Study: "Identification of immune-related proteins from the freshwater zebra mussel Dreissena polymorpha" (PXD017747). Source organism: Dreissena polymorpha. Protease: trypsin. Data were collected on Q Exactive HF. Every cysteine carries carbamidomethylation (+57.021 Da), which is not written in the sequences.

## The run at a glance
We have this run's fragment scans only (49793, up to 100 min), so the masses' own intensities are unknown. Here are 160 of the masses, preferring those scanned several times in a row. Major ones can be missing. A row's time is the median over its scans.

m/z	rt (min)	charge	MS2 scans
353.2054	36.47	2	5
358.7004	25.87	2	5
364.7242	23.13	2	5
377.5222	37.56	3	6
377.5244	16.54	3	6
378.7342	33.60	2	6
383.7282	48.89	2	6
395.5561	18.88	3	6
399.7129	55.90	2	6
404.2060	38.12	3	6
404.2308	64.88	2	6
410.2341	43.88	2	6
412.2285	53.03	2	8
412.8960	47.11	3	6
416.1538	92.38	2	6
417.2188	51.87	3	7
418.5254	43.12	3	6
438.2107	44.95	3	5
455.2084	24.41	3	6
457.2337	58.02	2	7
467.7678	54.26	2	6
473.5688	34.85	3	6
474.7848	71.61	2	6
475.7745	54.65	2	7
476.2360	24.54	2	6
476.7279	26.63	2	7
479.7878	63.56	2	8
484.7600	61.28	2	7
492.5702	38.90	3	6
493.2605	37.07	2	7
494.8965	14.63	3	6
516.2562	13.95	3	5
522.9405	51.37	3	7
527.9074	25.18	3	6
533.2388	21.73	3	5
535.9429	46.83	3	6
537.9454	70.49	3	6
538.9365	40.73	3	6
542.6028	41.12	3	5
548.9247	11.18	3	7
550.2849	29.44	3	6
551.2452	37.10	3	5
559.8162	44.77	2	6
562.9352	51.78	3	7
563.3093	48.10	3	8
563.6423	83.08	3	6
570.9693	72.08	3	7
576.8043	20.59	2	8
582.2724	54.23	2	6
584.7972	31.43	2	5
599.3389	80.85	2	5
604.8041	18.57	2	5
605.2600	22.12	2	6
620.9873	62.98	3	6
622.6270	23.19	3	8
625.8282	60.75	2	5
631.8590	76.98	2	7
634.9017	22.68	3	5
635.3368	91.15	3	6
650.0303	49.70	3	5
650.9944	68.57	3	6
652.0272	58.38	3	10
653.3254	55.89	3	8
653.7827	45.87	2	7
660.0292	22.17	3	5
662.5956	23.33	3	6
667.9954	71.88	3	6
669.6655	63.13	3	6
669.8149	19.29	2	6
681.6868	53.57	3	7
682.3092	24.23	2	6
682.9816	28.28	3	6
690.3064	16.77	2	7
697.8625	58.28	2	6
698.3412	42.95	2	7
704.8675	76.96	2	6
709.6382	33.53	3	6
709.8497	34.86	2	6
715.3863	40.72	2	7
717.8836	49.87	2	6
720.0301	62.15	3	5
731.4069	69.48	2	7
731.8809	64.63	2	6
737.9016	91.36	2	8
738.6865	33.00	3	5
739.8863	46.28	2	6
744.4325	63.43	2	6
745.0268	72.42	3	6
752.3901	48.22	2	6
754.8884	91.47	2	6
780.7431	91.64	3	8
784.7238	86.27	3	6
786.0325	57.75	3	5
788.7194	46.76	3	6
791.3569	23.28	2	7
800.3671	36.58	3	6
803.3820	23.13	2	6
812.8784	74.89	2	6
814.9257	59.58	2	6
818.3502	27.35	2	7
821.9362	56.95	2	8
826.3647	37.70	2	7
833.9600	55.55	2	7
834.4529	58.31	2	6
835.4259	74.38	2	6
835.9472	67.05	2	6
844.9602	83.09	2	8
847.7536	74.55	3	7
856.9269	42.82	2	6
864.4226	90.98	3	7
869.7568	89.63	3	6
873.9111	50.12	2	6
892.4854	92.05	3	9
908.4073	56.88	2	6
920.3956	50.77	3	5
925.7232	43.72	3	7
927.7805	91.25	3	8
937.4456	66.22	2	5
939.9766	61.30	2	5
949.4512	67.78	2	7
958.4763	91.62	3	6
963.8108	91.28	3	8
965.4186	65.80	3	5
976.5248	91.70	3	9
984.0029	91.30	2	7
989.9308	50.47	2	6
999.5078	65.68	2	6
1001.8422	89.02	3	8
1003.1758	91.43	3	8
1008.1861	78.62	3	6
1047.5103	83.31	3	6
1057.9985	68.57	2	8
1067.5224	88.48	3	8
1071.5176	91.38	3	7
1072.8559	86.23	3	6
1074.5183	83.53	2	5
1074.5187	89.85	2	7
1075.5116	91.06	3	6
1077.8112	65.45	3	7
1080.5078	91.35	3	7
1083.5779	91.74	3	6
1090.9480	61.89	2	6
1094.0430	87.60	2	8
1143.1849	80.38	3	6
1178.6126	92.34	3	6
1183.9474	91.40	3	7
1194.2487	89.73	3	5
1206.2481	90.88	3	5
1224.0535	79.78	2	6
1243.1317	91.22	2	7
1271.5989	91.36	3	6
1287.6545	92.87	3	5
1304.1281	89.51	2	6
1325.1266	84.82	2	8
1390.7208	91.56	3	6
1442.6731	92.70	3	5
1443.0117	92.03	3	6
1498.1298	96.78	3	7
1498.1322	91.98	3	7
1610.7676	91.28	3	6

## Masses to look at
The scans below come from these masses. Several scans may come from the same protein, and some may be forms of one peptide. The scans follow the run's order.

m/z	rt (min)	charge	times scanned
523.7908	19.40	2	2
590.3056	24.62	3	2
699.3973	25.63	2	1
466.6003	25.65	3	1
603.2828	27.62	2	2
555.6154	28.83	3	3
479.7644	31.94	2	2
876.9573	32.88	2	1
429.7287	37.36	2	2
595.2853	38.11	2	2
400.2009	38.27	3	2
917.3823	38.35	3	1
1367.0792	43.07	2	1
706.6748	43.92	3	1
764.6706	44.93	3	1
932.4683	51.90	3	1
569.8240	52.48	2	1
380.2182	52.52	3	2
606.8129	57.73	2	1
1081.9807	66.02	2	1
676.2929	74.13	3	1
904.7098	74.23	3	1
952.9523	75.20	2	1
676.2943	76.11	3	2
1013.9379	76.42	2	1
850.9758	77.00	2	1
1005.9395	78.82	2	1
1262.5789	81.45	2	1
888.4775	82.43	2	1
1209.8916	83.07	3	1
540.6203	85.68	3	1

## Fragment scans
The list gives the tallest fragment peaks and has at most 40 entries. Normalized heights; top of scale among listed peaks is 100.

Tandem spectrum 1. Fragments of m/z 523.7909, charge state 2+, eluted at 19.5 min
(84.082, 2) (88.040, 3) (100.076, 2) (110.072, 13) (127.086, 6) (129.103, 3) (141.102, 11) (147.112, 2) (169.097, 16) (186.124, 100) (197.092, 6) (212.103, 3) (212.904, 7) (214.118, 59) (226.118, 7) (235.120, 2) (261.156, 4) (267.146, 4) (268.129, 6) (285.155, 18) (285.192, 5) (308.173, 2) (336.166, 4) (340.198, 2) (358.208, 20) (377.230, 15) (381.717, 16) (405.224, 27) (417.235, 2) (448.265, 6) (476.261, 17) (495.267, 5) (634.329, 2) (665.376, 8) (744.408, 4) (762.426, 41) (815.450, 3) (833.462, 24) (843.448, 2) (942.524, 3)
What each peak is: K-NH3 immonium at 84.082 | H immonium at 110.072 | y1-H2O at 129.103 | int. AP-CO at 141.102 | y1 at 147.112 | int. AP at 169.097 | a2 at 186.124 | b2-NH3 at 197.092 | int. PN at 212.103 | b2 at 214.118 | int. APG at 226.118 | int. HP at 235.120 | y2 at 261.156 | b3-H2O at 267.146 | b3-NH3 at 268.129 | b3 at 285.155 | int. GLH at 308.173 | y3-H2O at 340.198 | y3 at 358.208 | y7(2+) at 381.717 | int. PGLH at 405.224 | y8(2+) at 417.235 | y4 at 495.267 | y6 at 665.376 | y7 at 762.426 | y8 at 833.462
Possible sequences:
#1 NVAPGLHPNK - 0.99

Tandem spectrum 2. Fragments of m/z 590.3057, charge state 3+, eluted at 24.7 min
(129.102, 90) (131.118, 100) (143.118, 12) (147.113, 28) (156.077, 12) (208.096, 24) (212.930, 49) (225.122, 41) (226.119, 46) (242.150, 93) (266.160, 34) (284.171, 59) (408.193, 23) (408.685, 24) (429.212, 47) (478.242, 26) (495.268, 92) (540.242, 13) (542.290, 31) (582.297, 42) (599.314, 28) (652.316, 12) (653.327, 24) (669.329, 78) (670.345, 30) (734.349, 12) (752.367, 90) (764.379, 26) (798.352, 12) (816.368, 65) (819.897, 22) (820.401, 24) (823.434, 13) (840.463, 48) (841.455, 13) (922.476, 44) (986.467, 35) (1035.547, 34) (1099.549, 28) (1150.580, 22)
What each peak is: y1-H2O at 129.102 | y1 at 147.113 | b2-NH3 at 225.122 | b2 at 242.150 | y2-H2O at 266.160 | y2 at 284.171 | y7(2+) at 408.685 | y4-NH3 at 478.242 | y4 at 495.268 | y5 at 582.297 | b6-NH3 at 653.327 | y6 at 669.329 | b6 at 670.345 | y7-CH4SO at 752.367 | y14(2+) at 764.379 | y7-H2O at 798.352 | y7 at 816.368 | y15-NH3(2+) at 819.897 | y15-NH3(2+)+i at 820.401 | b8-NH3 at 823.434 | b8 at 840.463 | y9-CH4SO at 922.476 | y9 at 986.467 | y10 at 1099.549 | y11-CH4SO at 1150.580
Possible sequences:
#1 IQANKDLGIM(ox)SSPNHK - 0.99

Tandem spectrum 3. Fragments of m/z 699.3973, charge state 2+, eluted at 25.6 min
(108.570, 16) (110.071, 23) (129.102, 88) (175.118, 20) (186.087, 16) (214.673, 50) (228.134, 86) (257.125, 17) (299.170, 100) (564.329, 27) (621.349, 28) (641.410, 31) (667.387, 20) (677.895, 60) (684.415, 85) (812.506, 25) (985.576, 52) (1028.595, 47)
What each peak is: y1 at 175.118 | int. NA at 186.087 | b2 at 228.134 | int. NAA at 257.125 | b3 at 299.170 | y5-NH3 at 667.387 | y5 at 684.415 | y6 at 812.506
Possible sequences:
#1 INAASEKPK(carb)QLR - 0.80

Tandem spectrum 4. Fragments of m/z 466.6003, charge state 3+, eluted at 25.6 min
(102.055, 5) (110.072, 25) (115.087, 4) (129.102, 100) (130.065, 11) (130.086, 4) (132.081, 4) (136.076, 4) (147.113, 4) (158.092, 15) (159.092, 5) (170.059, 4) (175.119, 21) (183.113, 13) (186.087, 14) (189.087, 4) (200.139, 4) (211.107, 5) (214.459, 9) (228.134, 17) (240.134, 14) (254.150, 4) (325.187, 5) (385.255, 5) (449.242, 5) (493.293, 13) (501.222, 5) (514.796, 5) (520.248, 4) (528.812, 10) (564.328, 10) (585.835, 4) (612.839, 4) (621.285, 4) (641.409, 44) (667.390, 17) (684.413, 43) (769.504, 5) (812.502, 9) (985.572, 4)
What each peak is: none
Possible sequences: unassigned

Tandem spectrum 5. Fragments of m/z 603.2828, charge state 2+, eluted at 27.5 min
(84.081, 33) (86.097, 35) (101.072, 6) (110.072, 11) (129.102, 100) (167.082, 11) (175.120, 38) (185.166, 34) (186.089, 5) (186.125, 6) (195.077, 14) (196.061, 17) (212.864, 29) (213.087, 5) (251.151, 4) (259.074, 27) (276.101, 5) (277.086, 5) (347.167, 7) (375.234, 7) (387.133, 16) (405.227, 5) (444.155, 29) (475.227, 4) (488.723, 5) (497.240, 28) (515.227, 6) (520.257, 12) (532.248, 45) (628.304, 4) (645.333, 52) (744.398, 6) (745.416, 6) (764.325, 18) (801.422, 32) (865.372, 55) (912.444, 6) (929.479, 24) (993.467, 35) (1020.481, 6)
What each peak is: L/I immonium at 86.097 | Q immonium at 101.072 | y1 at 175.120 | int. QG at 186.089 | b2-CH4SO at 213.087 | b2-H2O at 259.074 | int. M(ox)Q at 276.101 | b2 at 277.086 | b3-H2O at 387.133 | b4-H2O at 444.155 | y4 at 475.227 | b5-CH4SO at 497.240 | y5-NH3 at 515.227 | y5 at 532.248 | y6-NH3 at 628.304 | y6 at 645.333 | y7 at 744.398 | y8 at 801.422 | y9 at 929.479
Possible sequences:
#1 EM(ox)QGVLGEGNR - 0.75

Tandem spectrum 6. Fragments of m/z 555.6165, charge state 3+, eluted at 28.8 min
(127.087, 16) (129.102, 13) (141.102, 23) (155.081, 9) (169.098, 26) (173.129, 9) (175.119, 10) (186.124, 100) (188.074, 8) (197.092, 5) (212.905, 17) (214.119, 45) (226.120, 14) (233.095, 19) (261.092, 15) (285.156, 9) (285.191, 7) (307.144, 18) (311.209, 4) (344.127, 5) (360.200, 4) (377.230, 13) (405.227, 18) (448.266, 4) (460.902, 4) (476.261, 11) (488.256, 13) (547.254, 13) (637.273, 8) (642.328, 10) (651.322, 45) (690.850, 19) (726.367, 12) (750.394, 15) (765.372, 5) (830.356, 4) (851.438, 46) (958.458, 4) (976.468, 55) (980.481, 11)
Compared with scan 1, the neutral mass is about 618.26 Da heavier. The peaks in common include that scan's b2 and b3. Shifted by that mass, divided by the ion's charge: that scan's y1 to 765.372 (y6 here), y3 to 976.468 (y8 here), y7(2+) to 690.850 (y12(2+) here), y8(2+) to 726.367 (y13(2+) here).
What each peak is: int. PG-CO at 127.087 | y1-H2O at 129.102 | int. AP-CO at 141.102 | int. PG at 155.081 | int. AP at 169.098 | a2 at 186.124 | b2-NH3 at 197.092 | b2 at 214.119 | int. APG at 226.120 | b3 at 285.156 | y2 at 307.144 | int. PGLH at 405.227 | y12(3+) at 460.902 | y5 at 637.273 | y12(2+) at 690.850 | y13(2+) at 726.367 | y6 at 765.372 | y8-H2O at 958.458 | y8 at 976.468
Possible sequences:
#1 NVAPGLHPNKGSWCK - 0.99

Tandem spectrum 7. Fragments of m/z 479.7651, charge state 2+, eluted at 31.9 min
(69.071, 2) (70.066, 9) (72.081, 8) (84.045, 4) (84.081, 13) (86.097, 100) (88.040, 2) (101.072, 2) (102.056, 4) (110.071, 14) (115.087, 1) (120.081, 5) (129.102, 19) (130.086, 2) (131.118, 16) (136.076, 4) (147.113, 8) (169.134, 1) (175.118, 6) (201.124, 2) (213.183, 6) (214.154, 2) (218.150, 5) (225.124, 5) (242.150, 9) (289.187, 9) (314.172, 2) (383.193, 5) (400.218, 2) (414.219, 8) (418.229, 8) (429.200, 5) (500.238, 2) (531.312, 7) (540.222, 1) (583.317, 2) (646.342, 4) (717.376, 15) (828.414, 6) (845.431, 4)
What each peak is: E-H2O immonium at 84.045 | K-NH3 immonium at 84.081 | L/I immonium at 86.097 | D immonium at 88.040 | Q immonium at 101.072 | E immonium at 102.056 | y1-H2O at 129.102 | y1-NH3 at 130.086 | y1 at 147.113 | y2-NH3 at 201.124 | a2 at 214.154 | y2 at 218.150 | b2-NH3 at 225.124 | b2 at 242.150 | y3 at 289.187 | int. IEA at 314.172 | y4-H2O at 400.218 | y8-H2O(2+) at 414.219 | y4 at 418.229 | int. ADIE at 429.200 | y5 at 531.312 | y6 at 646.342 | y7 at 717.376 | y8-NH3 at 828.414 | y8 at 845.431
Possible sequences:
#1 IQADIEAAK - 0.99

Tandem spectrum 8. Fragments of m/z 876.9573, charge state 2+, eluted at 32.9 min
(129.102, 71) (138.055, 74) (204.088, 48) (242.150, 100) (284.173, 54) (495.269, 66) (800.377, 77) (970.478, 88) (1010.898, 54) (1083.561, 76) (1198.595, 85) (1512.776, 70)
Relative to scan 2, the neutral mass is about 16.00 Da lighter. Shared peaks include scan 2's b2, y2 and y4. Moved by the same mass: scan 2's y7 to 800.377, y9 to 970.478, y10 to 1083.561.
What each peak is: y1-H2O at 129.102 | b2 at 242.150 | y2 at 284.173 | y4 at 495.269 | y7 at 800.377 | y9 at 970.478 | y10 at 1083.561 | y11 at 1198.595
Possible sequences:
#1 IQANKDLGIMSSPNHK - 0.90

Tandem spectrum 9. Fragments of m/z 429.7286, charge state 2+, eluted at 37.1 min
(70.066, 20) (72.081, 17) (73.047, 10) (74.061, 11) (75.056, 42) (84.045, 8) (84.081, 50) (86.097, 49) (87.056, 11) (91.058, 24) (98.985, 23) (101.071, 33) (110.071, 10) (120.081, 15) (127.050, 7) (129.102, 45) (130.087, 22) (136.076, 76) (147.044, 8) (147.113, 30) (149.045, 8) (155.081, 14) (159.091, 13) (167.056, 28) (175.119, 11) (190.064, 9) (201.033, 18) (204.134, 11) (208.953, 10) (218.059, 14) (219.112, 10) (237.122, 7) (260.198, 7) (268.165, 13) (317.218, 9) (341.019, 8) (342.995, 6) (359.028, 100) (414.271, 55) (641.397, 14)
What each peak is: P immonium at 70.066 | K-NH3 immonium at 84.081 | L/I immonium at 86.097 | N immonium at 87.056 | y1-H2O at 129.102 | y1-NH3 at 130.087 | y1 at 147.113 | a2 at 190.064 | b2 at 218.059 | y2 at 260.198 | int. LPG at 268.165 | y3 at 317.218 | y4 at 414.271 | y6 at 641.397
Possible sequences:
#1 GCNLPGIK - 0.99

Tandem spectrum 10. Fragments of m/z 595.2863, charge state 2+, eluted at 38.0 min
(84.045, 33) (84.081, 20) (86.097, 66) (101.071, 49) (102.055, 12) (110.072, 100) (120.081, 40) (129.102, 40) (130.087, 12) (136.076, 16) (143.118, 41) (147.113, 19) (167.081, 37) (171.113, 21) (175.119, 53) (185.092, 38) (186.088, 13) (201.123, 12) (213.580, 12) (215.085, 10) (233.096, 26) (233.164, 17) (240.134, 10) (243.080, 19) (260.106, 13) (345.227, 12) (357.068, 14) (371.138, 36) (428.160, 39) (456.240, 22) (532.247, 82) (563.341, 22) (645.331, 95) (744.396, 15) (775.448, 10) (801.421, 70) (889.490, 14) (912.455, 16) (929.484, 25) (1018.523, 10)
What each peak is: E-H2O immonium at 84.045 | L/I immonium at 86.097 | Q immonium at 101.071 | a1 at 102.055 | int. LG-CO at 143.118 | int. LG at 171.113 | y1 at 175.119 | int. QG at 186.088 | a2 at 233.096 | b2-H2O at 243.080 | int. MQ at 260.106 | b3-H2O at 371.138 | b4-H2O at 428.160 | y9-H2O(2+) at 456.240 | y5 at 532.247 | y6 at 645.331 | y7 at 744.396 | y8 at 801.421 | y9-NH3 at 912.455 | y9 at 929.484
Possible sequences:
#1 EMQGVLGEGNR - 0.75

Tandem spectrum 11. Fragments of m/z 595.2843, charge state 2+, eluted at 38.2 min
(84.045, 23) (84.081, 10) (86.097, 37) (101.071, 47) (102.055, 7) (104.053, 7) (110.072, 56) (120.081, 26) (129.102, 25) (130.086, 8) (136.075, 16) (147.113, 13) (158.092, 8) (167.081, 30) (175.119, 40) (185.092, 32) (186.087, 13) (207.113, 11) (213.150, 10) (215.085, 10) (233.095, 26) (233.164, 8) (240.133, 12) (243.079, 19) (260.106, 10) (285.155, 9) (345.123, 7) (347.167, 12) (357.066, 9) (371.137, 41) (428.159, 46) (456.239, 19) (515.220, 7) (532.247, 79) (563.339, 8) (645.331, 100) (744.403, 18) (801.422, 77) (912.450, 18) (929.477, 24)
What each peak is: E-H2O immonium at 84.045 | L/I immonium at 86.097 | Q immonium at 101.071 | a1 at 102.055 | M immonium at 104.053 | y1-NH3 at 158.092 | y1 at 175.119 | int. QG at 186.087 | a2 at 233.095 | b2-H2O at 243.079 | int. MQ at 260.106 | int. QGV at 285.155 | b3-H2O at 371.137 | b4-H2O at 428.159 | y9-H2O(2+) at 456.239 | y5-NH3 at 515.220 | y5 at 532.247 | y6 at 645.331 | y7 at 744.403 | y8 at 801.422 | y9-NH3 at 912.450 | y9 at 929.477
Possible sequences:
#1 EMQGVLGEGNR - 0.75

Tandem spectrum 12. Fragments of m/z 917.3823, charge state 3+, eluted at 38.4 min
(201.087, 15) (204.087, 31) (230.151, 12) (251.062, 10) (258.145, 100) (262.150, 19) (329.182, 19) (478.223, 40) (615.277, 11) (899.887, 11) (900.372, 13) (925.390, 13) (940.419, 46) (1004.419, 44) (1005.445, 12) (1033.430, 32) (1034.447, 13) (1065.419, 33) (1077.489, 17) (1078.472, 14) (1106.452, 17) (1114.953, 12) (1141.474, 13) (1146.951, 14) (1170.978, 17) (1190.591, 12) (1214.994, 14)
What each peak is: int. AE at 201.087 | a3 at 230.151 | b3 at 258.145 | y2 at 262.150 | b4 at 329.182 | y4 at 478.223 | y5 at 615.277 | y9-CH4SO at 940.419 | y9 at 1004.419 | y19(2+) at 1065.419 | y20-CH4SO(2+) at 1114.953 | y10 at 1141.474 | y20(2+) at 1146.951
Possible sequences:
#1 SGIAEYSEDNAEDDLHGGM(ox)QHSQ(deam)SR - 0.85

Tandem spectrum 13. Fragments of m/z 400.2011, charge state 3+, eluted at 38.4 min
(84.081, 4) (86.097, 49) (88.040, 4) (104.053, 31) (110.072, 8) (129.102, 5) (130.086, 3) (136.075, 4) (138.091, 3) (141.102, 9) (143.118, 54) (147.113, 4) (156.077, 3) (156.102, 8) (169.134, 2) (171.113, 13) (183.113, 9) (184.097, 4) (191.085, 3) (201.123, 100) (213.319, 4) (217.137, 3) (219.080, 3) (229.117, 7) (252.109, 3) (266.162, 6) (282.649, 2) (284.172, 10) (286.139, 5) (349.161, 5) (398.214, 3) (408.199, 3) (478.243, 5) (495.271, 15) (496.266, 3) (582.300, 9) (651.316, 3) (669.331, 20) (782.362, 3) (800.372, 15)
Against scan 8, the neutral mass is about 554.32 Da lighter. Shared peaks include scan 8's y2, y4 and y7.
What each peak is: K-NH3 immonium at 84.081 | L/I immonium at 86.097 | a1 at 88.040 | M immonium at 104.053 | H immonium at 110.072 | y1-H2O at 129.102 | y1-NH3 at 130.086 | int. LG-CO at 143.118 | y1 at 147.113 | int. LG at 171.113 | int. MS-CO at 191.085 | a2 at 201.123 | int. MS at 219.080 | b2 at 229.117 | int. NH at 252.109 | y2-H2O at 266.162 | y5-H2O(2+) at 282.649 | y2 at 284.172 | b3 at 286.139 | int. PNH at 349.161 | y3 at 398.214 | y4-NH3 at 478.243 | y4 at 495.271 | y5 at 582.300 | y6-H2O at 651.316 | y6 at 669.331 | y7-H2O at 782.362 | y7 at 800.372
Possible sequences:
#1 DLGIMSSPNHK - 0.99

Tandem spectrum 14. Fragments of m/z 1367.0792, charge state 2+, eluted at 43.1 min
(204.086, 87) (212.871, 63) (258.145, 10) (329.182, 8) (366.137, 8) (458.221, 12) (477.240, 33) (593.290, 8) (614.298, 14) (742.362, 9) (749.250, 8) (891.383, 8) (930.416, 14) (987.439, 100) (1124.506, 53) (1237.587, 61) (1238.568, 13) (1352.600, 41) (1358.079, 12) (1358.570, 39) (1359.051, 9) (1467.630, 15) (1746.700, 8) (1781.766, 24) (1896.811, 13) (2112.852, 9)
Relative to scan 12, the neutral mass is about 16.98 Da lighter. The peaks in common include scan 12's b3 and b4. Shifted by that mass: that scan's y9 to 987.439, y10 to 1124.506.
What each peak is: b3 at 258.145 | b4 at 329.182 | b5 at 458.221 | y4 at 477.240 | y5 at 614.298 | y6 at 742.362 | y16(2+) at 891.383 | y8 at 930.416 | y9 at 987.439 | y10 at 1124.506 | y11 at 1237.587 | y12 at 1352.600 | parent-H2O(2+) at 1358.079 | parent-NH3(2+) at 1358.570 | y13 at 1467.630 | b16 at 1746.700 | y16 at 1781.766 | y17 at 1896.811 | y19 at 2112.852
Possible sequences:
#1 SGIAEYSEDNAEDDLHGGMQHSQSR - 0.99

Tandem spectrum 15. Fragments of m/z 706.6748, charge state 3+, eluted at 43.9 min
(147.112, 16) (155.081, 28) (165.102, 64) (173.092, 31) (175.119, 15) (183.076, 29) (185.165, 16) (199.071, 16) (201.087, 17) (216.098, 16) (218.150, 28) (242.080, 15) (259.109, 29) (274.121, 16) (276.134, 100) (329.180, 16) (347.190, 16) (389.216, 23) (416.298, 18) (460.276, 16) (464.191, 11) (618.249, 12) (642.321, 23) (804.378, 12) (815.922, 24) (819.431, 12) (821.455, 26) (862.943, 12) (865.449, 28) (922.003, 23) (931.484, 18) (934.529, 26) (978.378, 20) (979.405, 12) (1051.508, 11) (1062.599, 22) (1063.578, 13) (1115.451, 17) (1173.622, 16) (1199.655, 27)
What each peak is: y1 at 147.112 | a2 at 173.092 | b2-H2O at 183.076 | b2 at 201.087 | y5-NH3(2+) at 329.180 | y3 at 416.298 | y12(2+) at 815.922 | y6 at 821.455 | y7 at 934.529 | y8 at 1062.599 | y9 at 1199.655
Possible sequences:
#1 EAESAM(ox)FHHQLFEELRK - 0.99
Apparently also in the isolation window: FQLVNTEINKNKNDIEAK/3 at m/z 706.71, with y2 at 218.150 | b2 at 276.134 | y3 at 347.190 | b3 at 389.216 | y4 at 460.276 | y8 at 931.484 | y10 at 1173.622

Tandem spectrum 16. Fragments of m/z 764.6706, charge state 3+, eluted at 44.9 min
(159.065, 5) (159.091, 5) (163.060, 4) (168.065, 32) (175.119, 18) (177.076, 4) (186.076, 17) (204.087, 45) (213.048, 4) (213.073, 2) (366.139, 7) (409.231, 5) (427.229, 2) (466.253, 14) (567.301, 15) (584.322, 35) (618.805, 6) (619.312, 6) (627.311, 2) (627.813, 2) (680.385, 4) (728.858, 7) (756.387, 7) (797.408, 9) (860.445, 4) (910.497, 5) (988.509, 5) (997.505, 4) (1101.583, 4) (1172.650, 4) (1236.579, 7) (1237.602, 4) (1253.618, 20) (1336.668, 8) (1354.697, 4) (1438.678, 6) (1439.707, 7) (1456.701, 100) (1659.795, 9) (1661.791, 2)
What each peak is: W immonium at 159.091 | ox HexNAc-2H2O at 168.065 | y1 at 175.119 | ox HexNAc-H2O at 186.076 | ox HexNAc at 204.087 | ox HexHexNAc at 366.139 | y3 at 409.231 | y4 at 466.253 | y5 at 567.301 | Y0(2+) at 627.311 | Y0(2+)+i at 627.813 | y6 at 680.385 | Y1(2+) at 728.858 | Y0 at 1253.618 | Y1 at 1456.701 | Y2 at 1659.795
Possible sequences:
#1 AAMWNITGPHR plus an N-glycan near 1038 Da; its composition is open - 0.90

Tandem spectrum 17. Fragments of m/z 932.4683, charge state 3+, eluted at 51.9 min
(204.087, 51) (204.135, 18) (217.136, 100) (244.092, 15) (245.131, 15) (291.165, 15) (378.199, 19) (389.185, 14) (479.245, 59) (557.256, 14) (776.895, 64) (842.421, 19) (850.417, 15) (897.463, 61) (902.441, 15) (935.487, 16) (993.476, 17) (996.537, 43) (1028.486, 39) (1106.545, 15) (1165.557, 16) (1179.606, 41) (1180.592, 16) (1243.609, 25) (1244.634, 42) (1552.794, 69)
What each peak is: y2 at 204.135 | a2 at 217.136 | b2 at 245.131 | y3 at 291.165 | y4 at 378.199 | b4 at 389.185 | y5 at 479.245 | int. PTDDK at 557.256 | y15(2+) at 776.895 | y9 at 897.463 | b9 at 993.476 | y10 at 996.537 | b10 at 1106.545 | b11 at 1243.609 | y15 at 1552.794
Possible sequences:
#1 IMSGSM(ox)KLEIHPTDDKVGTFITSSGK - 0.90

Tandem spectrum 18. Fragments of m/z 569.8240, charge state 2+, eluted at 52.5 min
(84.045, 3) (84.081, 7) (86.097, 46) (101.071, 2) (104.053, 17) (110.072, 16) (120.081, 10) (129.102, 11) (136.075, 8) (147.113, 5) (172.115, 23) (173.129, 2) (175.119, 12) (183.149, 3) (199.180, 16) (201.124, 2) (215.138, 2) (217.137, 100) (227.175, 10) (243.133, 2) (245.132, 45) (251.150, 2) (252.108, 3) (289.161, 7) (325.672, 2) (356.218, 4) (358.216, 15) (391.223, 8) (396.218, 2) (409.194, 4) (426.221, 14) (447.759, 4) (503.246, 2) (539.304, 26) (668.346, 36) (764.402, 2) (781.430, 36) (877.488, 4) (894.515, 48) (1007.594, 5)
What each peak is: E-H2O immonium at 84.045 | L/I immonium at 86.097 | M immonium at 104.053 | H immonium at 110.072 | y1 at 175.119 | int. IL-CO at 199.180 | int. LE-CO at 215.138 | a2 at 217.137 | int. IL at 227.175 | int. LE at 243.133 | b2 at 245.132 | int. IH at 251.150 | int. HN at 252.108 | y2 at 289.161 | y5-H2O(2+) at 325.672 | int. LLE at 356.218 | b3 at 358.216 | y6(2+) at 391.223 | y3-NH3 at 409.194 | y3 at 426.221 | y7(2+) at 447.759 | y4 at 539.304 | y5 at 668.346 | y6-NH3 at 764.402 | y6 at 781.430 | y7-NH3 at 877.488 | y7 at 894.515 | y8 at 1007.594
Possible sequences:
#1 MILLEIHNR - 0.99

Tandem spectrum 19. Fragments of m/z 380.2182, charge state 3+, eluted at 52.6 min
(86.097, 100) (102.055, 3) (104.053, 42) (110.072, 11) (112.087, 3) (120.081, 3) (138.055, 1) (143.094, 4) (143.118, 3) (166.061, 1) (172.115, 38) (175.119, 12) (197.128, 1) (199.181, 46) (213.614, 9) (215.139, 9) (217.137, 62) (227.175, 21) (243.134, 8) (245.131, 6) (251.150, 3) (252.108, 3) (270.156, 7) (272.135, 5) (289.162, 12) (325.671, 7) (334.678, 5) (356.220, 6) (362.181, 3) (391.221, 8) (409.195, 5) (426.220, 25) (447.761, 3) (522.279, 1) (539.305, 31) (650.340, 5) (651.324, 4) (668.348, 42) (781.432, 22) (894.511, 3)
The same neutral mass as scan 18, in a different charge state and at about the same time. The peaks in common include scan 18's y2, y3, y4, y5, y6, y6(2+), y7 and y7(2+).
What each peak is: L/I immonium at 86.097 | E immonium at 102.055 | M immonium at 104.053 | H immonium at 110.072 | R-NH3 immonium at 112.087 | y1 at 175.119 | int. IL-CO at 199.181 | y3(2+) at 213.614 | int. LE-CO at 215.139 | a2 at 217.137 | int. IL at 227.175 | int. LE at 243.134 | b2 at 245.131 | int. IH at 251.150 | int. HN at 252.108 | y4(2+) at 270.156 | y2-NH3 at 272.135 | y2 at 289.162 | y5-H2O(2+) at 325.671 | y5(2+) at 334.678 | int. LLE at 356.220 | y6(2+) at 391.221 | y3-NH3 at 409.195 | y3 at 426.220 | y7(2+) at 447.761 | y4-NH3 at 522.279 | y4 at 539.305 | y5-H2O at 650.340 | y5-NH3 at 651.324 | y5 at 668.348 | y6 at 781.432 | y7 at 894.511
Possible sequences:
#1 MILLEIHNR - 0.99

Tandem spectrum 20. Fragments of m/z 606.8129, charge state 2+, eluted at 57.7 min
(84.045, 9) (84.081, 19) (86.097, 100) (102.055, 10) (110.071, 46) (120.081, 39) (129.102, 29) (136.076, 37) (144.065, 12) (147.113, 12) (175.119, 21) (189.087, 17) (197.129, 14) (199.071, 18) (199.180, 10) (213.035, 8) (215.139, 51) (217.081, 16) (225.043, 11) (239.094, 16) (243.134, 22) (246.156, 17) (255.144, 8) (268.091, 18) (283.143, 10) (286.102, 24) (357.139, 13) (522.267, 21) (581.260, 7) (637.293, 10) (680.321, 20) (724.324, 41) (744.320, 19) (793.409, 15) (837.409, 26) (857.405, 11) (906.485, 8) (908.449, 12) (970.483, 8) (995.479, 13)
What each peak is: E-H2O immonium at 84.045 | K-NH3 immonium at 84.081 | L/I immonium at 86.097 | a1 at 102.055 | y1-H2O at 129.102 | Y immonium at 136.076 | y1 at 147.113 | a2 at 215.139 | b2 at 243.134 | y5 at 581.260 | y6-CH4SO at 680.321 | y6 at 744.320 | y7-CH4SO at 793.409 | y7 at 857.405 | y8 at 970.483 | b8 at 995.479
Possible sequences:
#1 ELLLYM(ox)DTAK - 0.99

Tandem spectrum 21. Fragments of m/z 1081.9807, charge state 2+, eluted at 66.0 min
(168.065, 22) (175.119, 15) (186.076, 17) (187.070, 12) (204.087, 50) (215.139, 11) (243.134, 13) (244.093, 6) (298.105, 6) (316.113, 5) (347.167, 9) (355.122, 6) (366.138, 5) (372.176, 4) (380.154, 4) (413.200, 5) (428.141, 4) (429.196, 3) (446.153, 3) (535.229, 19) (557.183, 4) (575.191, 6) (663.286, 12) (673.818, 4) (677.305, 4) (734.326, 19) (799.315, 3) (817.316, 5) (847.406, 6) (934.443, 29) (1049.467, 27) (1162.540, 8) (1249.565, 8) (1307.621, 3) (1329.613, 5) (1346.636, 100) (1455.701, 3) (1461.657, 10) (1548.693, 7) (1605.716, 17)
What each peak is: y1 at 175.119 | int. EG at 187.070 | a2 at 215.139 | b2 at 243.134 | int. GEG at 244.093 | int. EEG-H2O at 298.105 | int. EEG at 316.113 | y3 at 347.167 | b3 at 372.176 | int. DPSI at 413.200 | b4 at 429.196 | y5 at 535.229 | y6 at 663.286 | y13(2+) at 673.818 | y7 at 734.326 | b8-H2O at 799.315 | b8 at 817.316 | y8 at 847.406 | y9 at 934.443 | y10 at 1049.467 | y11 at 1162.540 | y13-NH3 at 1329.613 | y13 at 1346.636 | y14 at 1461.657 | y15 at 1548.693 | y16 at 1605.716
Possible sequences:
#1 IEEGEGSDPSIDSLAQGMGDR - 0.99

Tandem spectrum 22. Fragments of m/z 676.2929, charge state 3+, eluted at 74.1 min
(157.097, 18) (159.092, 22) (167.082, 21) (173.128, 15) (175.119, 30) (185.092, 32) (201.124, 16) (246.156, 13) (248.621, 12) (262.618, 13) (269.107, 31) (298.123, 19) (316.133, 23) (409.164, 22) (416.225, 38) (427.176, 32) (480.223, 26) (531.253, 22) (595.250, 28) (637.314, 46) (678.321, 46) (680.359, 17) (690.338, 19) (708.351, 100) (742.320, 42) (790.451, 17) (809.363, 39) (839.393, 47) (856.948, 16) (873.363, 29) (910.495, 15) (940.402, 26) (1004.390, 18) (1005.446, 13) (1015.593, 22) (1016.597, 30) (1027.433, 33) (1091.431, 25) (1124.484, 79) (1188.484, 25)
What each peak is: int. SP-CO at 157.097 | int. SP-H2O at 167.082 | y1 at 175.119 | int. SP at 185.092 | y2 at 246.156 | b5(2+) at 262.618 | b2 at 269.107 | int. MPS-H2O at 298.123 | int. MPS at 316.133 | b4-H2O at 409.164 | y4-CH4SO at 416.225 | b4 at 427.176 | y4 at 480.223 | y5-CH4SO at 531.253 | y5 at 595.250 | b6 at 637.314 | y6-CH4SO at 678.321 | a7 at 680.359 | b7-H2O at 690.338 | b7 at 708.351 | y6 at 742.320 | y7-CH4SO at 809.363 | b8 at 839.393 | y7 at 873.363 | y8-CH4SO at 940.402 | y9-CH4SO at 1027.433 | y9 at 1091.431 | y10-CH4SO at 1124.484 | y10 at 1188.484
Possible sequences:
#1 HMASPLAMPSMMFDSM(ox)AR - 0.99

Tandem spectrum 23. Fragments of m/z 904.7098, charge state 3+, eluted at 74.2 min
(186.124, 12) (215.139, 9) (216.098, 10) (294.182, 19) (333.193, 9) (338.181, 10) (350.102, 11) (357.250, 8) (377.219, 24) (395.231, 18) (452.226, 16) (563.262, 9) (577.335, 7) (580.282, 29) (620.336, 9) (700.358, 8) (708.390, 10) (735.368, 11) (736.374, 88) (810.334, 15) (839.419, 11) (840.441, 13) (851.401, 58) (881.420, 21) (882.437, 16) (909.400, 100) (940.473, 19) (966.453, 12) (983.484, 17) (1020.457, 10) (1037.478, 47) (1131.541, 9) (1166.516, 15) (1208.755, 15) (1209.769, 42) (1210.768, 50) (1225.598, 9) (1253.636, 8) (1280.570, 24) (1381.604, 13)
What each peak is: y2 at 338.181 | int. SM(ox)D at 350.102 | y3 at 452.226 | y4-NH3 at 563.262 | y4 at 580.282 | y6 at 736.374 | y7 at 851.401 | y8-NH3 at 1020.457 | y8 at 1037.478 | y9 at 1166.516 | y10 at 1280.570 | y11 at 1381.604
Possible sequences:
#1 GISM(ox)DGCYSTGWTNEWDGVQNYR - 0.90

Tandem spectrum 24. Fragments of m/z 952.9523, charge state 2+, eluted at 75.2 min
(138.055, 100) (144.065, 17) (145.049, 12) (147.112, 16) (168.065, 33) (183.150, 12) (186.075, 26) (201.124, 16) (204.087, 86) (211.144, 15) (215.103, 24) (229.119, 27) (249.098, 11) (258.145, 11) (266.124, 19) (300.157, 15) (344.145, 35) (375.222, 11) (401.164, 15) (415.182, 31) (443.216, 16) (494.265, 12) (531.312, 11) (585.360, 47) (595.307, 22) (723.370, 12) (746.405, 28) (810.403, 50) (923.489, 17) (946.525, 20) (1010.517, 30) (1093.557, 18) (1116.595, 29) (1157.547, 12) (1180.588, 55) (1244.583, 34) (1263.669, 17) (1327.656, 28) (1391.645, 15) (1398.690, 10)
What each peak is: y1 at 147.112 | b2 at 215.103 | int. LDA at 300.157 | int. DLD at 344.145 | int. DLDA at 415.182 | b4 at 443.216 | y4 at 494.265 | y5-CH4SO at 531.312 | y5 at 595.307 | y6 at 723.370 | y7-CH4SO at 746.405 | y7 at 810.403 | y8 at 923.489 | y9-CH4SO at 946.525 | y9 at 1010.517 | y10-CH4SO at 1093.557 | y10 at 1157.547 | y11-CH4SO at 1180.588 | y11 at 1244.583 | y12-CH4SO at 1327.656 | y12 at 1391.645 | y13-CH4SO at 1398.690
Possible sequences:
#1 VDLDAFSM(ox)SISQTM(ox)SIK - 0.99

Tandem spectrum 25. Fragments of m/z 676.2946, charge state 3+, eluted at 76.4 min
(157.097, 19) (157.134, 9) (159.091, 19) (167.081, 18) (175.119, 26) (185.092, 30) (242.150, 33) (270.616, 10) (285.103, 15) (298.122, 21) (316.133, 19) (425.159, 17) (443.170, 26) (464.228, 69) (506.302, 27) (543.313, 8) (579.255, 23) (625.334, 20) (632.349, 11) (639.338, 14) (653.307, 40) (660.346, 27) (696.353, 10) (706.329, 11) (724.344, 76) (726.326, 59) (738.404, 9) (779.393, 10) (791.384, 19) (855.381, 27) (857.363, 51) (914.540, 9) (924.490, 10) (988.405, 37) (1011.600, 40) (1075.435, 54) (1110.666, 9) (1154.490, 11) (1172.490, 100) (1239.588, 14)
What each peak is: int. SP-CO at 157.097 | int. SP-H2O at 167.081 | y1 at 175.119 | int. SP at 185.092 | b5(2+) at 270.616 | b2 at 285.103 | int. MPS-H2O at 298.122 | int. MPS at 316.133 | b4-H2O at 425.159 | b4 at 443.170 | y4 at 464.228 | y5 at 579.255 | b6 at 653.307 | b7-CH4SO at 660.346 | a7 at 696.353 | b7-H2O at 706.329 | b7 at 724.344 | y6 at 726.326 | b8-CH4SO at 791.384 | b8 at 855.381 | y7 at 857.363 | y8 at 988.405 | y9 at 1075.435 | y10 at 1172.490
Possible sequences:
#1 HM(ox)ASPLAMPSMMFDSMAR - 0.99

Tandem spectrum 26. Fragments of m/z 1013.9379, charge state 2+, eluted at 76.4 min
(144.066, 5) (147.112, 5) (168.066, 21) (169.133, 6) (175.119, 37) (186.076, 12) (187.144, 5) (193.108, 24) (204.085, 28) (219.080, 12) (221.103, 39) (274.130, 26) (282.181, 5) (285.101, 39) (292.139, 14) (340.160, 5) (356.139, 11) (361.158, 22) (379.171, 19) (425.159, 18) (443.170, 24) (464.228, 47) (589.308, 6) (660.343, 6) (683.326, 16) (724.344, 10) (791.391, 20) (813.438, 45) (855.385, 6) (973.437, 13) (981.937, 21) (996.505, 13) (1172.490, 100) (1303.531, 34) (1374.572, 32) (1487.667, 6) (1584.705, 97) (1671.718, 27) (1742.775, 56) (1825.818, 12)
Same neutral mass as scan 25, at another charge and at about the same time. Recurring here: scan 25's b2, b4, b7, b8, y1, y4 and y10.
What each peak is: y1 at 175.119 | int. M(ox)A at 219.080 | b2-CH4SO at 221.103 | int. PLA at 282.181 | b2 at 285.101 | b3-CH4SO at 292.139 | b3 at 356.139 | b4-CH4SO at 379.171 | b4-H2O at 425.159 | b4 at 443.170 | y4 at 464.228 | b6-CH4SO at 589.308 | b7-CH4SO at 660.343 | b7 at 724.344 | b8-CH4SO at 791.391 | b8 at 855.385 | parent-CH4SO(2+) at 981.937 | y10 at 1172.490 | y11 at 1303.531 | y12 at 1374.572 | y14 at 1584.705 | y16 at 1742.775 | y17-CH4SO at 1825.818
Possible sequences:
#1 HM(ox)ASPLAMPSMMFDSMAR - 0.99

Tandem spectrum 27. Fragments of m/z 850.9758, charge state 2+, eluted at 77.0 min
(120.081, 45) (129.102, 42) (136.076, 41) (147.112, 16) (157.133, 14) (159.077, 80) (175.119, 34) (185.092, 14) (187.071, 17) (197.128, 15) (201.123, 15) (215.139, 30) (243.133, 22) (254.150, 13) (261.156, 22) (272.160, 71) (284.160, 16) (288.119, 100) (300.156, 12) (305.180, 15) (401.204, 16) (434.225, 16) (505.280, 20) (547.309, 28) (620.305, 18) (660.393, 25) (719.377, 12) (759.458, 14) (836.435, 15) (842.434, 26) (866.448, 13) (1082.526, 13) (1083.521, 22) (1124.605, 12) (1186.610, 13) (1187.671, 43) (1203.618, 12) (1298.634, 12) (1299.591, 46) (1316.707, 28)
What each peak is: y1-H2O at 129.102 | y1 at 147.112 | b2 at 159.077 | b3-H2O at 254.150 | b3 at 272.160 | int. ETG at 288.119 | int. LEG at 300.156 | y3 at 305.180 | int. LETG at 401.204 | y4 at 434.225 | y5 at 547.309 | y6 at 660.393 | y7 at 759.458 | y13 at 1187.671 | y14 at 1316.707
Possible sequences:
#1 TGLLEGGGSAVVILETGK - 0.99

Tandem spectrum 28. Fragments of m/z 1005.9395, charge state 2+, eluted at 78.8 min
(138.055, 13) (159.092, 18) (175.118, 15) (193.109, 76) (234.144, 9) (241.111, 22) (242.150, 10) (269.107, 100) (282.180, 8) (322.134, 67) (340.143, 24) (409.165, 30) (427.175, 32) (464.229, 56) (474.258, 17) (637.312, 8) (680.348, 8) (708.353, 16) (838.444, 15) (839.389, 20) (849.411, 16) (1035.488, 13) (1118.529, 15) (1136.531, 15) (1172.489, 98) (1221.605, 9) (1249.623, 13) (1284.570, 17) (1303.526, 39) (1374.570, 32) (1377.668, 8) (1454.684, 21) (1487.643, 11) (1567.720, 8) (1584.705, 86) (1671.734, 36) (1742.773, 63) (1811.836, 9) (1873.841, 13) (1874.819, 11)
Against scan 22, the neutral mass is about 15.99 Da lighter. Shared peaks include that scan's b2, b4, b6, b7, b8 and y1. Moved by the same mass: scan 22's y4 to 464.229, y10 to 1172.489.
What each peak is: y1 at 175.118 | a2 at 241.111 | b2 at 269.107 | int. PLA at 282.180 | b3-H2O at 322.134 | b3 at 340.143 | b4-H2O at 409.165 | b4 at 427.175 | y4 at 464.229 | b6 at 637.312 | b7 at 708.353 | b8 at 839.389 | y10 at 1172.489 | y11 at 1303.526 | y12 at 1374.570 | y13 at 1487.643 | y14 at 1584.705 | y15 at 1671.734 | y16 at 1742.773
Possible sequences:
#1 HMASPLAMPSMMFDSMAR - 0.99
Apparently also in the isolation window: FRDSITEWTIQAIGISEDDGPHIAESK/3 at m/z 1005.83, with y2 at 234.144 | y8 at 838.444 | b7 at 849.411 | b8 at 1035.488 | b9 at 1136.531 | b10 at 1249.623 | y12 at 1284.570 | y14 at 1454.684

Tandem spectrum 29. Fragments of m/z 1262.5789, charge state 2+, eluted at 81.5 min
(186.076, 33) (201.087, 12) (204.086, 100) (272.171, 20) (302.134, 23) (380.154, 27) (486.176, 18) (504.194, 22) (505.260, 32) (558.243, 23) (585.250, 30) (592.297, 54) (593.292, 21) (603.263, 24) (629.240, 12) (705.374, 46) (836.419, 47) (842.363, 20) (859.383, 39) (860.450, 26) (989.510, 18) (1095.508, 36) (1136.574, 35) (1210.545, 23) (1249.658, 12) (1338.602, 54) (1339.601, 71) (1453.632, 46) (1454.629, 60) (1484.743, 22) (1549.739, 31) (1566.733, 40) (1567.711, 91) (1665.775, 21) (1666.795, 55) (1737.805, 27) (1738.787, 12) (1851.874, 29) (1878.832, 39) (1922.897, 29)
What each peak is: b2 at 201.087 | b3 at 302.134 | b5-H2O at 486.176 | b5 at 504.194 | y5 at 505.260 | b6-H2O at 585.250 | y6 at 592.297 | b6 at 603.263 | y7 at 705.374 | y8 at 836.419 | b9-NH3 at 842.363 | b9 at 859.383 | y10 at 1095.508 | y11 at 1210.545 | y13 at 1338.602 | y13+i at 1339.601 | y14 at 1453.632 | y14+i at 1454.629 | y15 at 1566.733 | y16 at 1665.775
Possible sequences:
#1 AETSDVANAVLDGADCVMLSGETAK - 0.99

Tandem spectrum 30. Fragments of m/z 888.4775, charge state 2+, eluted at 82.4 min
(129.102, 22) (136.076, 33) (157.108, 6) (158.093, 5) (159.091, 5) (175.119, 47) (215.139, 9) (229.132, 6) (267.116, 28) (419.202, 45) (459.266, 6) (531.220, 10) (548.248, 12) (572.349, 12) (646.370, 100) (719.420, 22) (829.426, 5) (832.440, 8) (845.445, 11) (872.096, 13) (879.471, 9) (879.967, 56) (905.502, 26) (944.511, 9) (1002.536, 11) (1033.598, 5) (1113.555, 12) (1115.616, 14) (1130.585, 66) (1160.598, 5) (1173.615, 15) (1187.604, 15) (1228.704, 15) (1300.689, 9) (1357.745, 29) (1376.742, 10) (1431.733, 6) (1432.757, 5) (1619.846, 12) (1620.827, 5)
What each peak is: y1-H2O at 157.108 | y1-NH3 at 158.093 | y1 at 175.119 | y2-NH3 at 229.132 | b3 at 419.202 | b4-NH3 at 531.220 | b4 at 548.248 | y6 at 646.370 | y8 at 832.440 | b7 at 845.445 | parent-H2O(2+) at 879.471 | parent-NH3(2+) at 879.967 | b8 at 944.511 | y10 at 1002.536 | b10-NH3 at 1113.555 | y11 at 1115.616 | b10 at 1130.585 | b11 at 1187.604 | y12 at 1228.704 | b12 at 1300.689 | y13 at 1357.745 | b13 at 1431.733 | y15 at 1619.846
Possible sequences:
#1 RFDEILAVADGIMVAR - 0.99

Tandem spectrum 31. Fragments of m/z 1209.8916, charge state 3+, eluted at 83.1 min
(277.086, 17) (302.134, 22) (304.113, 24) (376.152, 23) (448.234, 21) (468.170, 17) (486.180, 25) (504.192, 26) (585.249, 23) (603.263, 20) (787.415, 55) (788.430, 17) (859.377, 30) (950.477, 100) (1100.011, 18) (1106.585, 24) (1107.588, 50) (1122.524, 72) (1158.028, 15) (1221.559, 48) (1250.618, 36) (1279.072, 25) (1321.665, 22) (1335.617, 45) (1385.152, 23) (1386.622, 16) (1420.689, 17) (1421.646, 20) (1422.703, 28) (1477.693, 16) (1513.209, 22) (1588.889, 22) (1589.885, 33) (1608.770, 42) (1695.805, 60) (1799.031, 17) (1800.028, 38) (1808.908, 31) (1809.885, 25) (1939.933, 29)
Relative to scan 29, the neutral mass is about 1103.51 Da heavier. Shared peaks include that scan's b3, b5, b6 and b9. Moved by the same mass: scan 29's y5 to 1608.770 (y14 here), y6 to 1695.805 (y15 here), y8 to 1939.933 (y17 here).
What each peak is: b3 at 302.134 | int. TSD at 304.113 | int. DYP at 376.152 | y3 at 448.234 | b5-H2O at 486.180 | b5 at 504.192 | b6-H2O at 585.249 | b6 at 603.263 | y6 at 787.415 | b9 at 859.377 | y7 at 950.477 | y19(2+) at 1100.011 | y9 at 1122.524 | y22(2+) at 1221.559 | y10 at 1250.618 | y23(2+) at 1279.072 | y11 at 1321.665 | y24(2+) at 1335.617 | y25(2+) at 1385.152 | y12 at 1422.703 | y27(2+) at 1477.693 | y28(2+) at 1513.209 | y14 at 1608.770 | y15 at 1695.805 | y17 at 1939.933
Possible sequences:
#1 AETSDVANAVLDGADCVMLSGETAKGDYPLECLR - 0.99

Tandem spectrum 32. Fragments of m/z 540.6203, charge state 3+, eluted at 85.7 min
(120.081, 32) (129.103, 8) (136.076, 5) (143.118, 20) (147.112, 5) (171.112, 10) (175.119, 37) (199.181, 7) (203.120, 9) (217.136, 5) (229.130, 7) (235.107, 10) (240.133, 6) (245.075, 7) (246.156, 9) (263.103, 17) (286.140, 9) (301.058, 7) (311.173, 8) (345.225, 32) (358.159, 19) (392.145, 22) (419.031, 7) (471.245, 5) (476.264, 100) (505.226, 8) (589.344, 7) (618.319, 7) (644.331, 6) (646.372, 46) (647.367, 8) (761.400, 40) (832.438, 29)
Relative to scan 30, this peptide measures about 156.10 Da lighter. The peaks in common include that scan's y1, y6 and y8. Shifted by that mass: that scan's b3 to 263.103 (b2 here), b4 to 392.145 (b3 here).
What each peak is: F immonium at 120.081 | int. AV-CO at 143.118 | int. AV at 171.112 | y1 at 175.119 | y2-NH3 at 229.130 | a2 at 235.107 | int. DE at 245.075 | y2 at 246.156 | b2 at 263.103 | int. VAD at 286.140 | y3 at 345.225 | int. DEI at 358.159 | b3 at 392.145 | int. DEIL at 471.245 | y4 at 476.264 | b4 at 505.226 | y5 at 589.344 | b5 at 618.319 | y6 at 646.372 | y7 at 761.400 | y8 at 832.438
Possible sequences:
#1 FDEILAVADGIMVAR - 0.99

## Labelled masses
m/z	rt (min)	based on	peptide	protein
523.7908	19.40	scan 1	NVAPGLHPNK	Dermatopontin (A0A9D4N9X5)
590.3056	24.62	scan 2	IQANKDLGIM(ox)SSPNHK	Uncharacterized protein (A0A9D4JPL9)
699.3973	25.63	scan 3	INAASEKPK(carb)QLR (uncertain)	Uncharacterized protein (A0A9D4JPL9), if the peptide is right
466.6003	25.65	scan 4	no label	-
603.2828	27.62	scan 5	EM(ox)QGVLGEGNR (uncertain)	-
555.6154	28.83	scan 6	NVAPGLHPNKGSWCK	Dermatopontin (A0A9D4N9X5)
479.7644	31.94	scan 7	IQADIEAAK	Arp2/3 complex 34 kDa subunit (A0A9D4C9Z3)
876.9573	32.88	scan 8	IQANKDLGIMSSPNHK	Uncharacterized protein (A0A9D4JPL9)
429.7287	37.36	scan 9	GCNLPGIK	Pyruvate kinase (A0A9D4I507)
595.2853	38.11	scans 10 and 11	EMQGVLGEGNR (uncertain)	-
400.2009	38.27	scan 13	DLGIMSSPNHK	Uncharacterized protein (A0A9D4JPL9)
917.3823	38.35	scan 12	SGIAEYSEDNAEDDLHGGM(ox)QHSQ(deam)SR	Uncharacterized protein (A0A9D4JPL9)
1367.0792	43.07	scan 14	SGIAEYSEDNAEDDLHGGMQHSQSR	Uncharacterized protein (A0A9D4JPL9)
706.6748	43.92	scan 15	EAESAM(ox)FHHQLFEELRK	Pyruvate kinase (A0A9D4I507)
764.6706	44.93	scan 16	AAMWNITGPHR with an N-glycan of about 1038 Da, composition not settled	Uncharacterized protein (A0A9D4JPL9)
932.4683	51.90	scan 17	IMSGSM(ox)KLEIHPTDDKVGTFITSSGK	Uncharacterized protein (A0A9D4JPL9)
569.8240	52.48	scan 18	MILLEIHNR	Arp2/3 complex 34 kDa subunit (A0A9D4C9Z3)
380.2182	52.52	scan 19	MILLEIHNR	Arp2/3 complex 34 kDa subunit (A0A9D4C9Z3)
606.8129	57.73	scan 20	ELLLYM(ox)DTAK	Uncharacterized protein (A0A9D4JPL9)
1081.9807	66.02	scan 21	IEEGEGSDPSIDSLAQGMGDR	Pyruvate kinase (A0A9D4I507)
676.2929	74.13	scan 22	HMASPLAMPSMMFDSM(ox)AR	Uncharacterized protein (A0A9D4JPL9)
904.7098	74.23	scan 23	GISM(ox)DGCYSTGWTNEWDGVQNYR	Dermatopontin (A0A9D4N9X5)
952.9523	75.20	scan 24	VDLDAFSM(ox)SISQTM(ox)SIK	Uncharacterized protein (A0A9D4JPL9)
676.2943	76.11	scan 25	HM(ox)ASPLAMPSMMFDSMAR	Uncharacterized protein (A0A9D4JPL9)
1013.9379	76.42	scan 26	HM(ox)ASPLAMPSMMFDSMAR	Uncharacterized protein (A0A9D4JPL9)
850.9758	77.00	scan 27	TGLLEGGGSAVVILETGK	Pyruvate kinase (A0A9D4I507)
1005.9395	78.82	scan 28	HMASPLAMPSMMFDSMAR	Uncharacterized protein (A0A9D4JPL9)
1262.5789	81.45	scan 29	AETSDVANAVLDGADCVMLSGETAK	Pyruvate kinase (A0A9D4I507)
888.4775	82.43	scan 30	RFDEILAVADGIMVAR	Pyruvate kinase (A0A9D4I507)
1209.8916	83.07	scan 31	AETSDVANAVLDGADCVMLSGETAKGDYPLECLR	Pyruvate kinase (A0A9D4I507)
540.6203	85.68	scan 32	FDEILAVADGIMVAR	Pyruvate kinase (A0A9D4I507)

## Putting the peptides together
- Scans 1, 6 and 23: 3 peptides of Dermatopontin (DPMN_014567, A0A9D4N9X5). These scans cover residues 60-74 and 121-143 of its 177 residues.
- Scans 2, 8, 12, 13, 14, 16, 17, 20, 22, 24, 25, 26 and 28: 8 peptides of Uncharacterized protein (DPMN_117771, A0A9D4JPL9). These scans cover residues 605-647, 651-666, 730-739, 781-791, 804-820 and 839-864 of its 884 residues. Scan 3 may belong here too.
- Scans 7, 18 and 19: 2 peptides of Arp2/3 complex 34 kDa subunit (DPMN_062582, A0A9D4C9Z3). These scans cover residues 1-9 and 131-139 of its 308 residues.
- Scans 9, 15, 21, 27, 29, 30, 31 and 32: 8 peptides of Pyruvate kinase (DPMN_181123, A0A9D4I507). These scans cover residues 173-190, 260-267, 331-346, 395-428, 436-452 and 606-626 of its 630 residues.